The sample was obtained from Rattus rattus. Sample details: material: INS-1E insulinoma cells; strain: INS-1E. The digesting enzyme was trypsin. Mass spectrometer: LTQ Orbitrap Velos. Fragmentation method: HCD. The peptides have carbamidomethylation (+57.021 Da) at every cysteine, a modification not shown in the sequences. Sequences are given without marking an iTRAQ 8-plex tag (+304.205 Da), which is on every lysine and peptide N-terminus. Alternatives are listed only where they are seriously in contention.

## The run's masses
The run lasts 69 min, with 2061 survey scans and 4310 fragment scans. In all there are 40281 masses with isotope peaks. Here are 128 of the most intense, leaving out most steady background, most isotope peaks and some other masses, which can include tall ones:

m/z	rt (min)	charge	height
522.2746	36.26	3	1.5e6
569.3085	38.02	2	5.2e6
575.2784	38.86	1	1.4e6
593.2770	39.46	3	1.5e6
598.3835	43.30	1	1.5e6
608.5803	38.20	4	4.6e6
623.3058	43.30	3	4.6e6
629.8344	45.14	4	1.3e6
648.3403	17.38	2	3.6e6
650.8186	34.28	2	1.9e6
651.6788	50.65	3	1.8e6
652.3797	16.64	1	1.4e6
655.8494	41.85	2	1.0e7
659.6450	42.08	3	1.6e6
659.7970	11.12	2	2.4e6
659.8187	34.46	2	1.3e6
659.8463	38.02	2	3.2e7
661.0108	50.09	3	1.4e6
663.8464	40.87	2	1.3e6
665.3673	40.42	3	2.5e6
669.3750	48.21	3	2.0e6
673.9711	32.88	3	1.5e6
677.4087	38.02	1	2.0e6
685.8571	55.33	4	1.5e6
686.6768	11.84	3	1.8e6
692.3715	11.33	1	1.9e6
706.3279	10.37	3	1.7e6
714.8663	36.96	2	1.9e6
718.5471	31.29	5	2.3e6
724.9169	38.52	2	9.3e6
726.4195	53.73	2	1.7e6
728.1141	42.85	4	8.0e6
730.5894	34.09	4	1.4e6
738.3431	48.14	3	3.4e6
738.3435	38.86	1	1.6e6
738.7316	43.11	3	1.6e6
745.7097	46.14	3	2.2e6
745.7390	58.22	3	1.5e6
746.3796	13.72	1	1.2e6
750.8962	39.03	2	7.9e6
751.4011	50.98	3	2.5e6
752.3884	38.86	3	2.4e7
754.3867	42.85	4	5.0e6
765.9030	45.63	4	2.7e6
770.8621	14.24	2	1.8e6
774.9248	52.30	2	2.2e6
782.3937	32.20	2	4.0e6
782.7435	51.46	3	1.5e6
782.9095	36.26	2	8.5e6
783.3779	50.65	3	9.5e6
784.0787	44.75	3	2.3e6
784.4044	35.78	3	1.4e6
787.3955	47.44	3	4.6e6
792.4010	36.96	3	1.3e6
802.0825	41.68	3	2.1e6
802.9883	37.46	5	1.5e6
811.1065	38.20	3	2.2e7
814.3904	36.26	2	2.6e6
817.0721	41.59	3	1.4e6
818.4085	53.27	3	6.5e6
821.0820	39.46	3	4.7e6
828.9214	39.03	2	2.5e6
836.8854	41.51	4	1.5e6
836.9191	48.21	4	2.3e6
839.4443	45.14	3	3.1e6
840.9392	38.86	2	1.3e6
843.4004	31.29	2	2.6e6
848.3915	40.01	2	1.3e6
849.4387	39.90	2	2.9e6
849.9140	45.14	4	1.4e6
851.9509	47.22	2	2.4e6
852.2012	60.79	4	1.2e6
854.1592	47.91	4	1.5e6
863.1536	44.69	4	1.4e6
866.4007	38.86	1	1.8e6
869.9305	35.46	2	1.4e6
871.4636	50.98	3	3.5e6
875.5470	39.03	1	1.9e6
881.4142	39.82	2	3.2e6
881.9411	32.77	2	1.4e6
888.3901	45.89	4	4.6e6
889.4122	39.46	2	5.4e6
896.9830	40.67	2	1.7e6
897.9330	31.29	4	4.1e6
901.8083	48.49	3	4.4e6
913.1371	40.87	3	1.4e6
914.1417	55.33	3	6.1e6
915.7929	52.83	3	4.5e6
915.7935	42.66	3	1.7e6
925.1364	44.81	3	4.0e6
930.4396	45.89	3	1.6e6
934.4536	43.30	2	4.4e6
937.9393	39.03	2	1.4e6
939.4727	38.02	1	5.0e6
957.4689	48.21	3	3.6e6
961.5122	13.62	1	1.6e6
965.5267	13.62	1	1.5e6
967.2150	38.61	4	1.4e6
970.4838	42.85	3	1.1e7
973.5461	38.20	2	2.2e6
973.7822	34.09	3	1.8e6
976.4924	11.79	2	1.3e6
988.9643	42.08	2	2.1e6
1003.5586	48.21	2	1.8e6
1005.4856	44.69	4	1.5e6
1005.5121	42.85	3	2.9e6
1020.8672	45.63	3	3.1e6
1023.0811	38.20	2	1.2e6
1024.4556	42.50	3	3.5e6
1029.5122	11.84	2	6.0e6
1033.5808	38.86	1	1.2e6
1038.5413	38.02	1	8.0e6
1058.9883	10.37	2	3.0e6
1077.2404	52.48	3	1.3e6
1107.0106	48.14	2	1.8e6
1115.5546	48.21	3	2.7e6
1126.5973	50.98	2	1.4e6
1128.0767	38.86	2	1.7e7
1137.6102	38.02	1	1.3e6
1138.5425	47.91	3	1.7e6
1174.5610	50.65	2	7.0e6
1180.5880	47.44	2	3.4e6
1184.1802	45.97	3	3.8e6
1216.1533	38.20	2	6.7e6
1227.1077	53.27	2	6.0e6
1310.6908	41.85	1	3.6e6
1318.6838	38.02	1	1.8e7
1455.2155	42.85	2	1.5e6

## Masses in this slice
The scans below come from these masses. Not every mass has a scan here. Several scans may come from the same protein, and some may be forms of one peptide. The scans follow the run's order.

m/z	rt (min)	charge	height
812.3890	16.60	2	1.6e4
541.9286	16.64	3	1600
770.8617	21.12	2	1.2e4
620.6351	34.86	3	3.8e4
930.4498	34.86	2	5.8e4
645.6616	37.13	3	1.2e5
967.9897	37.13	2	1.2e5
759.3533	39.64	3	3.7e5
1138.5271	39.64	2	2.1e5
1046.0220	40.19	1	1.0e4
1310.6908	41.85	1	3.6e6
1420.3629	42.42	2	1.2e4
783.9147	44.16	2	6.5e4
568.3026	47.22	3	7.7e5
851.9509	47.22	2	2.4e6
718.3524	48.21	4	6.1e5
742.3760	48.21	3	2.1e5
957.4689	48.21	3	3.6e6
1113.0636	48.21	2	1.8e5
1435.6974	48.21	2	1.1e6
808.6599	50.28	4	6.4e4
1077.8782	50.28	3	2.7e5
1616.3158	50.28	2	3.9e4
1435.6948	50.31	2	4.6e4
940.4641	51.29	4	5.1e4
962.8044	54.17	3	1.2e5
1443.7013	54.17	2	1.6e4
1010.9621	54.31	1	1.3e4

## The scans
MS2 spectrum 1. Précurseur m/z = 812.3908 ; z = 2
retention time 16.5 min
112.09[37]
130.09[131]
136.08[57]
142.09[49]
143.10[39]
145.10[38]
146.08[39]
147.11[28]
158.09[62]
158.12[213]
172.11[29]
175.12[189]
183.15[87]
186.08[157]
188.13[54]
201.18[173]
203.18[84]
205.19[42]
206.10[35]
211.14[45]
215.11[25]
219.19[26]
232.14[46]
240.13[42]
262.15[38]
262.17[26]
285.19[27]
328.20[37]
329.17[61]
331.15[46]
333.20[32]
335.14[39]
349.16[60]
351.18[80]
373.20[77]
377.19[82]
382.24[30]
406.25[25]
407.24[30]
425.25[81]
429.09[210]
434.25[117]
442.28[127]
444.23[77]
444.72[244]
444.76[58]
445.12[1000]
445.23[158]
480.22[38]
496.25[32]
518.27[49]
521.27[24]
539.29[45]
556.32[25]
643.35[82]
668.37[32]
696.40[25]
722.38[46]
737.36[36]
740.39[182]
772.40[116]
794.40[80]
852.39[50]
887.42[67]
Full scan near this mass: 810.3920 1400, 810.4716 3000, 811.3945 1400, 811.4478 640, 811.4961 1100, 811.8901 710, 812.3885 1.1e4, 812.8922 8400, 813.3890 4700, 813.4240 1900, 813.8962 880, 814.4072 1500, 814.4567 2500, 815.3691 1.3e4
Proposed peptide: ESTDDESNPLGR 99%
Identified fragments: y1 (175.12), y4 (442.28), b1 (434.25), y7 (772.40), y6 (643.35), y4-NH3 (425.25), y8 (887.42), y1-NH3 (158.09), b5 (852.39), y2 (232.14), y5-NH3 (539.29), y3-NH3 (328.20), immonium R-NH3 (112.09), b4 (737.36), y5 (556.32), y2-NH3 (215.11)

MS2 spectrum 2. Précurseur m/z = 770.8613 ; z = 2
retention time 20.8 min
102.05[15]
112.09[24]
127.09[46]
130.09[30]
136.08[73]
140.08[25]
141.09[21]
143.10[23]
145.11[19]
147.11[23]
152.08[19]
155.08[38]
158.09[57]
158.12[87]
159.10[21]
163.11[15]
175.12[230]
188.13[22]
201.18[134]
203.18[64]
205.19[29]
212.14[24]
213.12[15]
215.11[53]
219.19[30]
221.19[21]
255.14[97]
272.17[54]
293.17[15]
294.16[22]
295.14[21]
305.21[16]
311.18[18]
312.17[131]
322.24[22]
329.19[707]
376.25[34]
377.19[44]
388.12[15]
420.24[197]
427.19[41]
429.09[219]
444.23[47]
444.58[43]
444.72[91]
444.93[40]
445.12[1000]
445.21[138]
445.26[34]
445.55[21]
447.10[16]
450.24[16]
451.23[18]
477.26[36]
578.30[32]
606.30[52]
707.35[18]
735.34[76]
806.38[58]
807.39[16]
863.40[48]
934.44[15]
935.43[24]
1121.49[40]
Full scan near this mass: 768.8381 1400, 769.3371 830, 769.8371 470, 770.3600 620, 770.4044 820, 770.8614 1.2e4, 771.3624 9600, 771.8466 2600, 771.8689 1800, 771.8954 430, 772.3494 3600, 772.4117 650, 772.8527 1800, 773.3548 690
Proposed peptide: DGEEAGAYDGPR 99%
Identified fragments: y3 (329.19), y1 (175.12), b1 (420.24), y3-NH3 (312.17), y2-NH3 (255.14), b4 (735.34), immonium Y (136.08), b5 (806.38), y1-NH3 (158.09), y2 (272.17), b3 (606.30), b6 (863.40), internal GP-CO (127.09), y4-NH3 (427.19), y11 (1121.49), internal GP (155.08), b2 (477.26), a3 (578.30), immonium R-NH3 (112.09), y9 (935.43), a4 (707.35), y3-H2O (311.18), b5+i (807.39), tag ion (305.21), immonium E (102.05), b7 (934.44)

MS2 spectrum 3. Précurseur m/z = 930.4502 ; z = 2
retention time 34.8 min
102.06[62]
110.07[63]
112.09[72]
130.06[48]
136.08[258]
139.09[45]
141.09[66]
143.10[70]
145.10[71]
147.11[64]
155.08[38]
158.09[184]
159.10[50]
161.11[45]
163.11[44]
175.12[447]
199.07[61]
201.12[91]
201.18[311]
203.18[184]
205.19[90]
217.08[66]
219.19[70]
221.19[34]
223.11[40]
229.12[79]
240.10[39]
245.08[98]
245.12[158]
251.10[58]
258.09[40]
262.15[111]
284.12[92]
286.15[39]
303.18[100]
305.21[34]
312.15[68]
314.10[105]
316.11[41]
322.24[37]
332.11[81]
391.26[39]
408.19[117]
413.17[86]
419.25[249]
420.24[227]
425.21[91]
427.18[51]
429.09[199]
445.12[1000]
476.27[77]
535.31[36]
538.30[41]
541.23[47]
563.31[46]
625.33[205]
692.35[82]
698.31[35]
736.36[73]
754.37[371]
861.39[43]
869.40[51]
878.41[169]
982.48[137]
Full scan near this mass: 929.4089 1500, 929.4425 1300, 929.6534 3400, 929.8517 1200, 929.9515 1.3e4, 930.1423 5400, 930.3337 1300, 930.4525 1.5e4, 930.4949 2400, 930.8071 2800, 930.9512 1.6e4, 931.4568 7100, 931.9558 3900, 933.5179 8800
Proposed peptide: NGSEADIDESLYSR 99%
Identified fragments: y1 (175.12), y6 (754.37), immonium Y (136.08), b1 (419.25), y5 (625.33), y1-NH3 (158.09), b6 (878.41), y2-NH3 (245.12), y8 (982.48), y3-NH3 (408.19), y2 (262.15), internal DES-H2O (314.10), internal DE (245.08), internal SL (201.12), y3 (425.21), b4 (692.35), internal DES (332.11), internal DI (229.12), b2 (476.27), y6-H2O (736.36), immonium R-NH3 (112.09), internal SE (217.08), immonium E (102.06), internal SE-H2O (199.07), internal YS (251.10), y7 (869.40), b3 (563.31), b6-NH3 (861.39), internal EAD (316.11), y4 (538.30), internal YS-CO (223.11), a1 (391.26), tag ion (305.21)

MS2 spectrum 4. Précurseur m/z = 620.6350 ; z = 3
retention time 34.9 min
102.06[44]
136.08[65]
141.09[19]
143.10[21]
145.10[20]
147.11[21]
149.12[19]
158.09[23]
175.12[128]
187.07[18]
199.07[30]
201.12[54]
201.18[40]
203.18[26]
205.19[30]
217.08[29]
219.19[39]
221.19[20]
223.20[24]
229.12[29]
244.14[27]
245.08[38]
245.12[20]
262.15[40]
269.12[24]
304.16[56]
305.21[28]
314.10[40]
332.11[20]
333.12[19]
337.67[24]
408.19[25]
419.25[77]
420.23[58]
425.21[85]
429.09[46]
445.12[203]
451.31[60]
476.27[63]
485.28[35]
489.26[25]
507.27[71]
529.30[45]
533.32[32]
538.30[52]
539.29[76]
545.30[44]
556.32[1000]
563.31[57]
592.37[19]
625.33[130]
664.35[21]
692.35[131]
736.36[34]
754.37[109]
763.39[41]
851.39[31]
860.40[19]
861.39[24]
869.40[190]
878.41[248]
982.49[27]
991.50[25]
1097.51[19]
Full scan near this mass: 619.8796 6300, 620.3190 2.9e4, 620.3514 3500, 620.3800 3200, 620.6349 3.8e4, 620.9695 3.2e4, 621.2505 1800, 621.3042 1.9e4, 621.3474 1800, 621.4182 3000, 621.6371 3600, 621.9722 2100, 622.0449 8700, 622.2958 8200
The same neutral mass as scan 3, in a different charge state and at about the same time. Recurring here: scan 3's y1, y2, y3, y4, y5, y6, y7 and y8.
Proposed peptide: NGSEADIDESLYSR 99%
Identified fragments: b6 (878.41), y7 (869.40), b4 (692.35), y5 (625.33), y1 (175.12), y6 (754.37), y3 (425.21), b1 (419.25), immonium Y (136.08), b2 (476.27), b3 (563.31), y5-H2O^2 (304.16), internal SL (201.12), y4 (538.30), immonium E (102.06), b3-H2O (545.30), b5 (763.39), y2 (262.15), internal DES-H2O (314.10), internal DE (245.08), y6-H2O (736.36), y7-H2O (851.39), internal SE-H2O (199.07), internal SE (217.08), internal DI (229.12), tag ion (305.21), y8 (982.49), y2-H2O (244.14), y3-NH3 (408.19), b7 (991.50), b6-NH3 (861.39), y1-NH3 (158.09), a4 (664.35), internal DES (332.11), y2-NH3 (245.12), b6-H2O (860.40), y9 (1097.51), internal AD (187.07)

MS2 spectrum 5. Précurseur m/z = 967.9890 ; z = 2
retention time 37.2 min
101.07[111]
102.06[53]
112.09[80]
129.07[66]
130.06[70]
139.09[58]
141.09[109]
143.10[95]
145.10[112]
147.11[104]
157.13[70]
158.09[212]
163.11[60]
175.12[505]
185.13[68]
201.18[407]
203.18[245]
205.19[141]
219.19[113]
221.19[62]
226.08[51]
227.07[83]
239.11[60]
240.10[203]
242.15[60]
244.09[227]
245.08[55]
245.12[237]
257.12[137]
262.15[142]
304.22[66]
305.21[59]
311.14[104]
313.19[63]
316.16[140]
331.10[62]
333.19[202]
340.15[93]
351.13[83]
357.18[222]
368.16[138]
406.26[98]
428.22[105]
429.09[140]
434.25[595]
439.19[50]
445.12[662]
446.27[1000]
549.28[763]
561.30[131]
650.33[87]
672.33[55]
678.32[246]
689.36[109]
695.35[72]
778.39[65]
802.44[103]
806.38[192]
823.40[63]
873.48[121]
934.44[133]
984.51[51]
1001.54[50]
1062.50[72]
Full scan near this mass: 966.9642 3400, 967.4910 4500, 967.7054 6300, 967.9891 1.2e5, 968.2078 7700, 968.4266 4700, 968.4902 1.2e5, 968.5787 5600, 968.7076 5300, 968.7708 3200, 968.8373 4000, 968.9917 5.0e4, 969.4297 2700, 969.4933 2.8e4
Proposed peptide: EDEQQQALQDIASR 99%
Identified fragments: y4 (446.27), b2 (549.28), b1 (434.25), y1 (175.12), b3 (678.32), y2-NH3 (245.12), internal QD (244.09), internal LQD (357.18), y1-NH3 (158.09), y3 (333.19), b4 (806.38), y2 (262.15), y3-NH3 (316.16), internal QQ (257.12), b5 (934.44), y5 (561.30), y8 (873.48), immonium Q (101.07), y6 (689.36), internal ALQD (428.22), y7 (802.44), a1 (406.26), a3 (650.33), internal DE-H2O (227.07), immonium R-NH3 (112.09), b6 (1062.50), internal AL-CO (157.13), internal AL (185.13), a4 (778.39), internal QAL (313.19), internal LQ (242.15), tag ion (305.21), internal DE (245.08), y6-NH3 (672.33), immonium E (102.06), y9-NH3 (984.51), y9 (1001.54)

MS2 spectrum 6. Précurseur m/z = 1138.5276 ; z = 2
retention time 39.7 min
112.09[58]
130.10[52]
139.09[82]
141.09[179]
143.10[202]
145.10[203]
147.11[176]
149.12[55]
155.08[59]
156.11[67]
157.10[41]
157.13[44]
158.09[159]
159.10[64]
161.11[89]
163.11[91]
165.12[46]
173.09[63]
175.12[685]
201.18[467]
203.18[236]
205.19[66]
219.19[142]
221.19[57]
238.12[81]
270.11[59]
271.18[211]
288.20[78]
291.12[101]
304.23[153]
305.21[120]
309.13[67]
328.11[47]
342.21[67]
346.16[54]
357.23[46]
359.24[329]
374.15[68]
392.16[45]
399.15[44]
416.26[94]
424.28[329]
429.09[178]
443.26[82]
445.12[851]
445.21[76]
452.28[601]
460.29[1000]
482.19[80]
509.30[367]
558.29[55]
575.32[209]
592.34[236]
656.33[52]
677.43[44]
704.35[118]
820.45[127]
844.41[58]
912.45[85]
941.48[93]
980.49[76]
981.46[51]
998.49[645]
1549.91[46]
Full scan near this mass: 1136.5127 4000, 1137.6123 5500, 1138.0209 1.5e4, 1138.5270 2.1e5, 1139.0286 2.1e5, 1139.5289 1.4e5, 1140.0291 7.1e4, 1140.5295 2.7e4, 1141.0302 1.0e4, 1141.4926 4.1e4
Proposed peptide: FGM[+15.9949]LDTNDGPGM[+15.9949]EDTALR 98%
Identified fragments: y4 (460.29), y1 (175.12), y10-CH4SO (998.49), b1 (452.28), b2 (509.30), a1 (424.28), y3 (359.24), b3-CH4SO (592.34), y2-NH3 (271.18), y5 (575.32), y1-NH3 (158.09), b5-CH4SO (820.45), tag ion (305.21), y6 (704.35), y9-CH4SO (941.48), y4-NH3 (443.26), y2 (288.20), y3-NH3 (342.21), internal TA (173.09), internal GP (155.08), internal DGP (270.11), y8-CH4SO (844.41), immonium R-NH3 (112.09), y5-NH3 (558.29), b3 (656.33)

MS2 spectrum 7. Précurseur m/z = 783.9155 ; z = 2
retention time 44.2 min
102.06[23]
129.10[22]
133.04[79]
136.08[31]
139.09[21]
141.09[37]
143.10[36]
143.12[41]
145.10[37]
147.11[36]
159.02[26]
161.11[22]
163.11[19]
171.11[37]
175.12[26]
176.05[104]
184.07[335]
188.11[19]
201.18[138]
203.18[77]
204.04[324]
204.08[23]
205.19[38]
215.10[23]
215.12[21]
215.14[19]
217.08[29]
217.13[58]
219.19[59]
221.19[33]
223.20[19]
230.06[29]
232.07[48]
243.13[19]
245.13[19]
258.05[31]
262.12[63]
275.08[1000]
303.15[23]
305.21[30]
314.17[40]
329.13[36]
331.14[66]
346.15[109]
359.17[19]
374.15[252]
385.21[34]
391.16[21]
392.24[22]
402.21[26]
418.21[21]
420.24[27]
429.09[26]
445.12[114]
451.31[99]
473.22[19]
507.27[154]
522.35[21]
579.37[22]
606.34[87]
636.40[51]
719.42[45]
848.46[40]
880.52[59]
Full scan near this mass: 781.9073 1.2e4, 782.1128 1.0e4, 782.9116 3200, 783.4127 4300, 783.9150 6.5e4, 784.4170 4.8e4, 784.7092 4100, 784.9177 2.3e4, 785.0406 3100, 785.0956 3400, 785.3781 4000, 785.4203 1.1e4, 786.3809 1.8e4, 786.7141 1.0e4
Proposed peptide: no reliable match

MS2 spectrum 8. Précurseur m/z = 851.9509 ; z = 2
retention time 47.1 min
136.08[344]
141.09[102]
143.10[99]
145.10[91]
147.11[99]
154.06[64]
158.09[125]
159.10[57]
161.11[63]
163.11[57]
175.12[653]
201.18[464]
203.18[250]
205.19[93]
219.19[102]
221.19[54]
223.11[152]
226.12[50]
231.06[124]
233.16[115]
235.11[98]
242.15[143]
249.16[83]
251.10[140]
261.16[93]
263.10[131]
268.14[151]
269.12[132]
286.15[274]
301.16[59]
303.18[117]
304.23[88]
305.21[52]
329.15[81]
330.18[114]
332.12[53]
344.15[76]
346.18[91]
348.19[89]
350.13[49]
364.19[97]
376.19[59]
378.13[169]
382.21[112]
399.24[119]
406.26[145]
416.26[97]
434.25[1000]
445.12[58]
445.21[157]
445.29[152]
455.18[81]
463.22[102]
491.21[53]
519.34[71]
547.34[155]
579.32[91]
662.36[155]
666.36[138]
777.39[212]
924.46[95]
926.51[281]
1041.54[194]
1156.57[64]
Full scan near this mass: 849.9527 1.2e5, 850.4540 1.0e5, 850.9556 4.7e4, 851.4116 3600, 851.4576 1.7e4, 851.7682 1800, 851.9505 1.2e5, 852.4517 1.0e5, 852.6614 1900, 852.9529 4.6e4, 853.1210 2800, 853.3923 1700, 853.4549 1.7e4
Proposed peptide: ELN[+0.9840]DFISYLQR 99%
Identified fragments: b1 (434.25), y1 (175.12), immonium Y (136.08), y7 (926.51), y2-NH3 (286.15), b4 (777.39), y8 (1041.54), internal N[+0.9840]DF (378.13), b2 (547.34), b3 (662.36), internal SY-CO (223.11), a1 (406.26), internal LQ (242.15), internal SY (251.10), y5 (666.36), internal DF (263.10), y1-NH3 (158.09), internal N[+0.9840]D (231.06), y3-NH3 (399.24), y2 (303.18), internal FI-CO (233.16), internal FIS-H2O (330.18), internal DFIS (463.22), internal DF-CO (235.11), internal ISY (364.19), y3 (416.26), b5 (924.46), internal FI (261.16), internal ISY-H2O (346.18), y4 (579.32), internal FIS (348.19), internal LN[+0.9840]D (344.15), a2 (519.34), y9 (1156.57), internal DFI (376.19), internal LN[+0.9840]DF (491.21), tag ion (305.21)

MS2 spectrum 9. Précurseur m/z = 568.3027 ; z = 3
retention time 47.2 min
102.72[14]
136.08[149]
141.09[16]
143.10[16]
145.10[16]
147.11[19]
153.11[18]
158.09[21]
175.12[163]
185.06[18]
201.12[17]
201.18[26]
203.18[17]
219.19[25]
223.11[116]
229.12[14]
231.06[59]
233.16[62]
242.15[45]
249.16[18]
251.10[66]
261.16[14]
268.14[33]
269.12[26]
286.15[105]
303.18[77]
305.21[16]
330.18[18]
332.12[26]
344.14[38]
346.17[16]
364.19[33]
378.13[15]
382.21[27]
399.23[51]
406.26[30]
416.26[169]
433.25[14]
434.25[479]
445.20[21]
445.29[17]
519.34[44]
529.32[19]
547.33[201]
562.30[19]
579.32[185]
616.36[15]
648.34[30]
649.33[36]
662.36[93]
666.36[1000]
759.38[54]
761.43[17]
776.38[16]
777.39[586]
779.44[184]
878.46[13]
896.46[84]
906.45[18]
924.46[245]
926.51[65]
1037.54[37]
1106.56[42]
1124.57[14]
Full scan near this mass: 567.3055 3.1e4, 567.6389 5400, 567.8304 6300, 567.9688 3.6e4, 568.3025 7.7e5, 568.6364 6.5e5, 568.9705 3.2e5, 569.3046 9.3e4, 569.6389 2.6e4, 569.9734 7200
The same neutral mass as scan 8, at another charge and at about the same time. Shared peaks include scan 8's b4, b5, y1, y2, y3, y4, y5 and y7.
Proposed peptide: ELN[+0.9840]DFISYLQR 99%
Identified fragments: y5 (666.36), b4 (777.39), b1 (434.25), b5 (924.46), b2 (547.33), y4 (579.32), y6 (779.44), y3 (416.26), y1 (175.12), immonium Y (136.08), internal SY-CO (223.11), y2-NH3 (286.15), b3 (662.36), a5 (896.46), y2 (303.18), internal SY (251.10), y7 (926.51), internal FI-CO (233.16), internal N[+0.9840]D (231.06), b4-H2O (759.38), y3-NH3 (399.23), internal LQ (242.15), a2 (519.34), b7-H2O (1106.56), internal LN[+0.9840]D (344.14), b6 (1037.54), y5-NH3 (649.33), internal ISY (364.19), a1 (406.26), y5-H2O (648.34), y1-NH3 (158.09), parent-H2O^3 (562.30), b2-H2O (529.32), b5-H2O (906.45), internal IS (201.12), y6-H2O (761.43), tag ion (305.21), internal ISY-H2O (346.17), internal N[+0.9840]DF (378.13), b7 (1124.57), internal LN[+0.9840] (229.12), internal FI (261.16)

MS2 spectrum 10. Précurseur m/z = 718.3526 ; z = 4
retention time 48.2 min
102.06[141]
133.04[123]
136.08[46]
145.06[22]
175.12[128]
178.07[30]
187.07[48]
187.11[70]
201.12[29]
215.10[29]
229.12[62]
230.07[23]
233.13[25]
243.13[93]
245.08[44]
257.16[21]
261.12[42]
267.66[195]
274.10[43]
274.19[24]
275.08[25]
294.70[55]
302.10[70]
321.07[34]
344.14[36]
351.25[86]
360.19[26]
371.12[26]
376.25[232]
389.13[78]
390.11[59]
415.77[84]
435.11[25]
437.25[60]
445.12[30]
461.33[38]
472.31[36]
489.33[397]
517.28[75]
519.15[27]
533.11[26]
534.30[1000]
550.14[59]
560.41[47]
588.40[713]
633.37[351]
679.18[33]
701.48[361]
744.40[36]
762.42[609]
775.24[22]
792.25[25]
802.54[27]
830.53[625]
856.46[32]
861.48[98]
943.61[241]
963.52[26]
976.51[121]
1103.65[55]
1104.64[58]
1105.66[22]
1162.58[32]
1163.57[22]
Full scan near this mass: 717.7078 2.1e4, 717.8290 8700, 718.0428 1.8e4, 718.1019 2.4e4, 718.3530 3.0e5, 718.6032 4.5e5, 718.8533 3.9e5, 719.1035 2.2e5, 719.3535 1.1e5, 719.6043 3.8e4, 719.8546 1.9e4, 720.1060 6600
Proposed peptide: ALVLELCCNDESGEDVEVPYVR 99%
Identified fragments: y4 (534.30), b3 (588.40), b5 (830.53), y6 (762.42), b2 (489.33), b4 (701.48), y5 (633.37), b6 (943.61), b1 (376.25), y4^2 (267.66), immonium E (102.06), y1 (175.12), immonium C(cam) (133.04), y8 (976.51), y7 (861.48), internal LE (243.13), internal DESG (389.13), y4-NH3 (517.28), internal DV-CO (187.11), internal GED (302.10), internal VE (229.12), y3 (437.25), internal CND (390.11), internal CCND (550.14), b7+i (1104.64), b7 (1103.65), internal GE (187.07), a3 (560.41), immonium Y (136.08), internal DE (245.08), internal ESG (274.10), internal PY (261.12), a2 (461.33), y6-H2O (744.40), internal EDV (344.14), internal CC (321.07), y10 (1162.58), internal VE-CO (201.12), internal DV (215.10), a5 (802.54), internal CNDE (519.15), internal VPY (360.19), internal CN (275.08), internal CCN (435.11), internal PY-CO (233.13), y2 (274.19), internal ND (230.07), internal SG (145.06), y10+i (1163.57), y2-NH3 (257.16)

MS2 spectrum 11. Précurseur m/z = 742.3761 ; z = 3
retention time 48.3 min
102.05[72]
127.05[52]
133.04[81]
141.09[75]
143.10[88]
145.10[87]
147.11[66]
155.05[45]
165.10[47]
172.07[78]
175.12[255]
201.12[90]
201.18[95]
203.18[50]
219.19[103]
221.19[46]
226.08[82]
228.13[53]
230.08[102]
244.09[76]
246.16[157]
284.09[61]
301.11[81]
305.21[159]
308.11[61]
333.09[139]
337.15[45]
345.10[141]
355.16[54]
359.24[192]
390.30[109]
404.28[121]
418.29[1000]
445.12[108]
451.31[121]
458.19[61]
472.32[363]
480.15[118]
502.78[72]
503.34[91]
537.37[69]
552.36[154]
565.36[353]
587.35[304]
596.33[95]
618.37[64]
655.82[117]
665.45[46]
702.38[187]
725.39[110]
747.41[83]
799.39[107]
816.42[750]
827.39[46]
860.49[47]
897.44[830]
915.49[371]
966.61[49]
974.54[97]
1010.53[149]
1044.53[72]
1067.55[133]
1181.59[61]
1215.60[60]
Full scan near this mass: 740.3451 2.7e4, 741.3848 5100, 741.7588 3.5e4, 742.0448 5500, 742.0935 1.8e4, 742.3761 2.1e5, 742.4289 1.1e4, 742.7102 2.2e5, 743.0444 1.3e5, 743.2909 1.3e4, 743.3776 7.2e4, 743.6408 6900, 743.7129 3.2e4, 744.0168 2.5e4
Proposed peptide: IFCGDLGNEVNDDILAR 99%
Identified fragments: b1 (418.29), b5 (897.44), y7 (816.42), y8 (915.49), y4 (472.32), b2 (565.36), y5 (587.35), y1 (175.12), y3 (359.24), y6 (702.38), tag ion (305.21), y2 (246.16), b6 (1010.53), internal NDD (345.10), internal CGD (333.09), b7 (1067.55), internal FCGD (480.15), b3 (725.39), a1 (390.30), y7-NH3 (799.39), internal ND (230.08), internal NE-H2O (226.08), immonium C(cam) (133.04), internal GNE (301.11), internal GN (172.07), internal NE (244.09), immonium E (102.05), y9 (1044.53), a2 (537.37), b8 (1181.59), internal FC (308.11), internal EVND (458.19), y11 (1215.60)

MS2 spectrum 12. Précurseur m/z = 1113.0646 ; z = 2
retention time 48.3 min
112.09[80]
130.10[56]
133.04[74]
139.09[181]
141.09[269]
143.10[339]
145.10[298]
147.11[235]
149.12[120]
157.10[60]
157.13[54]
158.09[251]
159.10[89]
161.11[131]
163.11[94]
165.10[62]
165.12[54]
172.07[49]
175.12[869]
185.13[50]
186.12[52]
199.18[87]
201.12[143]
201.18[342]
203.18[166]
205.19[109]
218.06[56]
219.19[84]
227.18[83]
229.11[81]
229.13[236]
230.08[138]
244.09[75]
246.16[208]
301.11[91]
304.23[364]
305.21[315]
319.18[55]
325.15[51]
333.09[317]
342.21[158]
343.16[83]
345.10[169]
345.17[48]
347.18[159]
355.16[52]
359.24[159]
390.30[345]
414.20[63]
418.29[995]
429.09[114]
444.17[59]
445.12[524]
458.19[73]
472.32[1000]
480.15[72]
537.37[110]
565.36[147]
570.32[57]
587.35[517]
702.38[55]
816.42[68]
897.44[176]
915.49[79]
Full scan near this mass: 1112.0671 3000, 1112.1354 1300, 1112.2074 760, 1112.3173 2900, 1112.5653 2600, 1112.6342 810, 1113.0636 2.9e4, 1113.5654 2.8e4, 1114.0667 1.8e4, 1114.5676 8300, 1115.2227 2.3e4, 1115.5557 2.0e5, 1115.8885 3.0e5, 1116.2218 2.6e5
Same neutral mass as scan 11, at another charge and at about the same time. Recurring here: that scan's y1, y2, y3, y4, y5, y6, y7 and y8.
Proposed peptide: IFCGDLGNEVNDDILAR 99%
Identified fragments: y4 (472.32), b1 (418.29), y1 (175.12), y5 (587.35), a1 (390.30), internal CGD (333.09), tag ion (305.21), y1-NH3 (158.09), y2-NH3 (229.13), y2 (246.16), b5 (897.44), internal NDD (345.10), y3 (359.24), y3-NH3 (342.21), b2 (565.36), internal ND (230.08), a2 (537.37), internal GNE (301.11), internal IL-CO (199.18), internal NEV (343.16), internal IL (227.18), immonium R-NH3 (112.09), y8 (915.49), internal NE (244.09), immonium C(cam) (133.04), internal EVND (458.19), internal FCGD (480.15), y7 (816.42), internal LGNE (414.20), internal VNDD (444.17), y5-NH3 (570.32), internal CG (218.06), y6 (702.38), internal LA-CO (157.13), internal NEV-H2O (325.15), internal LA (185.13), internal GN (172.07)

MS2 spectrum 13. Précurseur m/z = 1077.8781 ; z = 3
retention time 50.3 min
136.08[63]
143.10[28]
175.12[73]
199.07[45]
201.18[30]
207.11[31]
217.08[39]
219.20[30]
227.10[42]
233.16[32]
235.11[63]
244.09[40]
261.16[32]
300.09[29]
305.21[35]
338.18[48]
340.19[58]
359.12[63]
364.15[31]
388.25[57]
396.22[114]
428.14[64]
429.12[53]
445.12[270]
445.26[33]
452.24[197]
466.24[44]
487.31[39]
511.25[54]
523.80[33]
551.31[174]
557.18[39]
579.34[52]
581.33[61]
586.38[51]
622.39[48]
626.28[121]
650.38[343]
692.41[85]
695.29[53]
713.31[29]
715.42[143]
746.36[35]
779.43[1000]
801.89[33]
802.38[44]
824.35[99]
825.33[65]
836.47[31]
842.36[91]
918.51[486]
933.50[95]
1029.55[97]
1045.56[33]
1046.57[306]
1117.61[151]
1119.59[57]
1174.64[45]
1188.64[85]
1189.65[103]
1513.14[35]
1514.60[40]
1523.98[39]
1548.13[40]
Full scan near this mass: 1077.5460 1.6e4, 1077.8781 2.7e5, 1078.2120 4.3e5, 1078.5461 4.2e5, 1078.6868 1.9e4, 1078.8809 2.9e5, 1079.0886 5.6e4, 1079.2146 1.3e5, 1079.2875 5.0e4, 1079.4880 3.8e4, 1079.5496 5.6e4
Proposed peptide: M[+15.9949]VVEPGLQDDSEFLYAAQPELLQYR 99%
Identified fragments: b4 (779.43), y7 (918.51), b3 (650.38), b7 (1046.57), b1 (452.24), b2 (551.31), y9 (1117.61), b4-CH4SO (715.42), internal PGLQDD (626.28), internal PGLQ (396.22), y10+i (1189.65), y8-NH3 (1029.55), b6 (933.50), y10 (1188.64), y5 (692.41), y1 (175.12), internal QDD (359.12), immonium Y (136.08), internal YA (235.11), internal PELLQ (581.33), internal PEL (340.19), internal PGLQD (511.25), y4 (579.34), b3-CH4SO (586.38), a3 (622.39), y2 (338.18), internal SE-H2O (199.07), b8 (1174.64), y3 (466.24), internal EP (227.10), internal QD (244.09), b2-CH4SO (487.31), internal SE (217.08), tag ion (305.21), y8^2 (523.80), internal FL (261.16), internal FL-CO (233.16), internal YA-CO (207.11), internal SEF (364.15)

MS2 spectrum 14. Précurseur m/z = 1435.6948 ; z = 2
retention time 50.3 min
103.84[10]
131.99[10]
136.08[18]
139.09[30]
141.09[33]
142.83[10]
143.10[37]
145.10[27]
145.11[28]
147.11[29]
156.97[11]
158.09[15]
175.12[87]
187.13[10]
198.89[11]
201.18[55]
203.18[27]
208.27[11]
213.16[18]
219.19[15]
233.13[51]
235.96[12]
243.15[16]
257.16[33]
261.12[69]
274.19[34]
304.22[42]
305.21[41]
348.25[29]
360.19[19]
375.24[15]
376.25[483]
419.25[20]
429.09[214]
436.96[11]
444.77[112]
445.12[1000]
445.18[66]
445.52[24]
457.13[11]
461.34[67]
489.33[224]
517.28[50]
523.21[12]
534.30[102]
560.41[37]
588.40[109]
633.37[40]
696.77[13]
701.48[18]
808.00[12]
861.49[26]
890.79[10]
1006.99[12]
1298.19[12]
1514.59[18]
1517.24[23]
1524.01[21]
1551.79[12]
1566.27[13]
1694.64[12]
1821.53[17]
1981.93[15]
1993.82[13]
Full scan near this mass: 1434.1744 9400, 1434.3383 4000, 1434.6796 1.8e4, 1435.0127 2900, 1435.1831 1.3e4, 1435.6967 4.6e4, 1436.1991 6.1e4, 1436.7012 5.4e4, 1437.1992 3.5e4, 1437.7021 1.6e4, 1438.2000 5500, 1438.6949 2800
The same neutral mass as scan 10, in a different charge state, but 2 min later. Recurring here: scan 10's b2, b3, b4, y1, y2, y4, y5 and y7.
Proposed peptide: ALVLELCCNDESGEDVEVPYVR 90%
Identified fragments: b1 (376.25), b2 (489.33), b3 (588.40), y4 (534.30), y1 (175.12), a2 (461.34), y4-NH3 (517.28), tag ion (305.21), y5 (633.37), a3 (560.41), y2 (274.19), y2-NH3 (257.16), a1 (348.25), y7 (861.49), y3-H2O (419.25), internal VPY (360.19), b4 (701.48), immonium Y (136.08), y1-NH3 (158.09)

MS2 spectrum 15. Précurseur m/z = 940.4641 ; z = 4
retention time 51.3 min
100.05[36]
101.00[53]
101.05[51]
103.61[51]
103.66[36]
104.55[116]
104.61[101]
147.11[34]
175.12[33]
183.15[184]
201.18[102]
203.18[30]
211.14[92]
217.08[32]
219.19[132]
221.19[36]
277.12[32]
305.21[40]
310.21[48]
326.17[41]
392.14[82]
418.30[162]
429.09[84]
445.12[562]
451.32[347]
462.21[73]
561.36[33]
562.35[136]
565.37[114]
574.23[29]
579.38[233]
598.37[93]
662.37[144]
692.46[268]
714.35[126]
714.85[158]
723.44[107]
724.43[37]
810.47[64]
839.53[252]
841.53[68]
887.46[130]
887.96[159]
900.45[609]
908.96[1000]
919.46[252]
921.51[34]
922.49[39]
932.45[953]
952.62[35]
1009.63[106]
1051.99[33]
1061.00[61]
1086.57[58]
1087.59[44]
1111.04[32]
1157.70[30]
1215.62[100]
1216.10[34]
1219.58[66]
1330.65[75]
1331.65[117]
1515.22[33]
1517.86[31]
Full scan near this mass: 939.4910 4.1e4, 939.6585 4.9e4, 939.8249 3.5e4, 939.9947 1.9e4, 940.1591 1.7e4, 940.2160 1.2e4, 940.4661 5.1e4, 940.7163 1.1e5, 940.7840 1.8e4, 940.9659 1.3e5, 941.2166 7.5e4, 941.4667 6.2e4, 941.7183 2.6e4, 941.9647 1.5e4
Proposed peptide: LFSASEFEDPIVGEDTECANSM[+15.9949]GLFLQK 90%
Identified fragments: y1 (451.32), y3 (692.46), y4 (839.53), y2 (579.38), b1 (418.30), y2-NH3 (562.35), b9+i (1331.65), b2 (565.37), b4 (723.44), y6 (1009.63), b8 (1215.62), internal FED (392.14), b9 (1330.65), b5 (810.47), b7 (1086.57), internal PIV (310.21), b7+i (1087.59), internal DPI (326.17), tag ion (305.21), y2-H2O (561.36), y16-NH3^2 (1051.99)

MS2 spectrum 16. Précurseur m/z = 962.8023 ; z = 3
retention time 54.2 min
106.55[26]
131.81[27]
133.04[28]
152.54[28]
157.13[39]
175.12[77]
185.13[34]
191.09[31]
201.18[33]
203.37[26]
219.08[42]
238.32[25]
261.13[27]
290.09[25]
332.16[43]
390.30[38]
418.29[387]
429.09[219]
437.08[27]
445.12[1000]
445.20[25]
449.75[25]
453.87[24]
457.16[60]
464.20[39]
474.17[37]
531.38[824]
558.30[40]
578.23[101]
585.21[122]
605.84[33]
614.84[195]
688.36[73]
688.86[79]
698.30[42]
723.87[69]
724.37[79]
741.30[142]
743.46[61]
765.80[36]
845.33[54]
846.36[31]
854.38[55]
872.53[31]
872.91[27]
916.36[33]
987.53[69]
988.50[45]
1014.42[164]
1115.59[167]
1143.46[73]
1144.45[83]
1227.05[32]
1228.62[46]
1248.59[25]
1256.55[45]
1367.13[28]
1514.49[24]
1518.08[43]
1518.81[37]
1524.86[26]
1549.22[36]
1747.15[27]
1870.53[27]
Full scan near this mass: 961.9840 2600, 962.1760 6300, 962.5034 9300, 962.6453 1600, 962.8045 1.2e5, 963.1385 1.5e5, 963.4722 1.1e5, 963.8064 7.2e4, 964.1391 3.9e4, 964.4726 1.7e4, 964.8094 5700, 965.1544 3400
Proposed peptide: IIPDEDQLM[+15.9949]AIALECIYNCER 99%
Identified fragments: b2 (531.38), b1 (418.29), b7 (1115.59), y7 (1014.42), y5 (741.30), internal PDEDQ (585.21), y4 (578.23), y8+i (1144.45), y1 (175.12), y8 (1143.46), b6 (987.53), b4 (743.46), internal PDED (457.16), y6 (854.38), y9 (1256.55), internal LM[+15.9949]A (332.16), internal M[+15.9949]A (219.08), internal PDEDQL (698.30), internal AI-CO (157.13), y3 (464.20), a1 (390.30), internal AI (185.13), b5 (872.53), internal M[+15.9949]A-CO (191.09), immonium C(cam) (133.04), internal LM[+15.9949] (261.13)

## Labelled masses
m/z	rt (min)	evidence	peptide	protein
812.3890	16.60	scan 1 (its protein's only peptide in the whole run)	ESTDDESNPLGR	Trip12 (rests on one peptide)
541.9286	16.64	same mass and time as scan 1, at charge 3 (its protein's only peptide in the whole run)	ESTDDESNPLGR	Trip12 (rests on one peptide)
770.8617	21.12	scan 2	DGEEAGAYDGPR	Pdia3
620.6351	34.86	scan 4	NGSEADIDESLYSR	Uba1
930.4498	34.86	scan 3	NGSEADIDESLYSR	Uba1
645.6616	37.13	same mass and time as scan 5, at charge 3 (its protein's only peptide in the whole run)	EDEQQQALQDIASR	Lig3 (rests on one peptide)
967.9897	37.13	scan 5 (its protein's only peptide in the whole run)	EDEQQQALQDIASR	Lig3 (rests on one peptide)
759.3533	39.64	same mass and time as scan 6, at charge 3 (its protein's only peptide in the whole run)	FGM[+15.9949]LDTNDGPGM[+15.9949]EDTALR	Mprip (rests on one peptide)
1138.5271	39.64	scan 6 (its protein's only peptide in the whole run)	FGM[+15.9949]LDTNDGPGM[+15.9949]EDTALR	Mprip (rests on one peptide)
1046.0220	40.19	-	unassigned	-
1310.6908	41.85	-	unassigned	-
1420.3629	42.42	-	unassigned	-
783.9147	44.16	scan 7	unassigned	-
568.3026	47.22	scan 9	ELN[+0.9840]DFISYLQR	Pdia3
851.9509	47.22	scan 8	ELN[+0.9840]DFISYLQR	Pdia3
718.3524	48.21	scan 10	ALVLELCCNDESGEDVEVPYVR	Uba1
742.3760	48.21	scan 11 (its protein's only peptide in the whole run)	IFCGDLGNEVNDDILAR	Rbm42 (rests on one peptide)
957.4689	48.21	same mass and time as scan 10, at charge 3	ALVLELCCNDESGEDVEVPYVR	Uba1
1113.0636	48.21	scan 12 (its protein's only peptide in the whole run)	IFCGDLGNEVNDDILAR	Rbm42 (rests on one peptide)
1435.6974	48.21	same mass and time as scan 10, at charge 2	ALVLELCCNDESGEDVEVPYVR	Uba1
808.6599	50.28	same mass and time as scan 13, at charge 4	M[+15.9949]VVEPGLQDDSEFLYAAQPELLQYR	Nbas
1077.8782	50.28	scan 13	M[+15.9949]VVEPGLQDDSEFLYAAQPELLQYR	Nbas
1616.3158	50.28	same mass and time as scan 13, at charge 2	M[+15.9949]VVEPGLQDDSEFLYAAQPELLQYR	Nbas
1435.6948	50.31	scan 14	ALVLELCCNDESGEDVEVPYVR	Uba1
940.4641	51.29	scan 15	LFSASEFEDPIVGEDTECANSM[+15.9949]GLFLQK	Fdft1
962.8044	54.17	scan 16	IIPDEDQLM[+15.9949]AIALECIYNCER	Nbas
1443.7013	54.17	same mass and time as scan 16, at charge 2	IIPDEDQLM[+15.9949]AIALECIYNCER	Nbas
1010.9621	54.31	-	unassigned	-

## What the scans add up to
- Scans 2, 8 and 9: 2 peptides of Protein disulfide-isomerase A3 (Pdia3, P11598, Rattus norvegicus). These scans cover residues 108-119 and 472-482 of its 505 residues.
- Scans 3, 4, 10 and 14: 2 peptides of Ubiquitin-like modifier-activating enzyme 1 (Uba1, Q5U300, Rattus norvegicus). These scans cover residues 44-57 and 1033-1054 of its 1058 residues.
- Scans 13 and 16: 2 peptides of NBAS subunit of NRZ tethering complex (Nbas, F1M0U5, Rattus norvegicus). These scans cover residues 843-867 and 1018-1038 of its 2393 residues.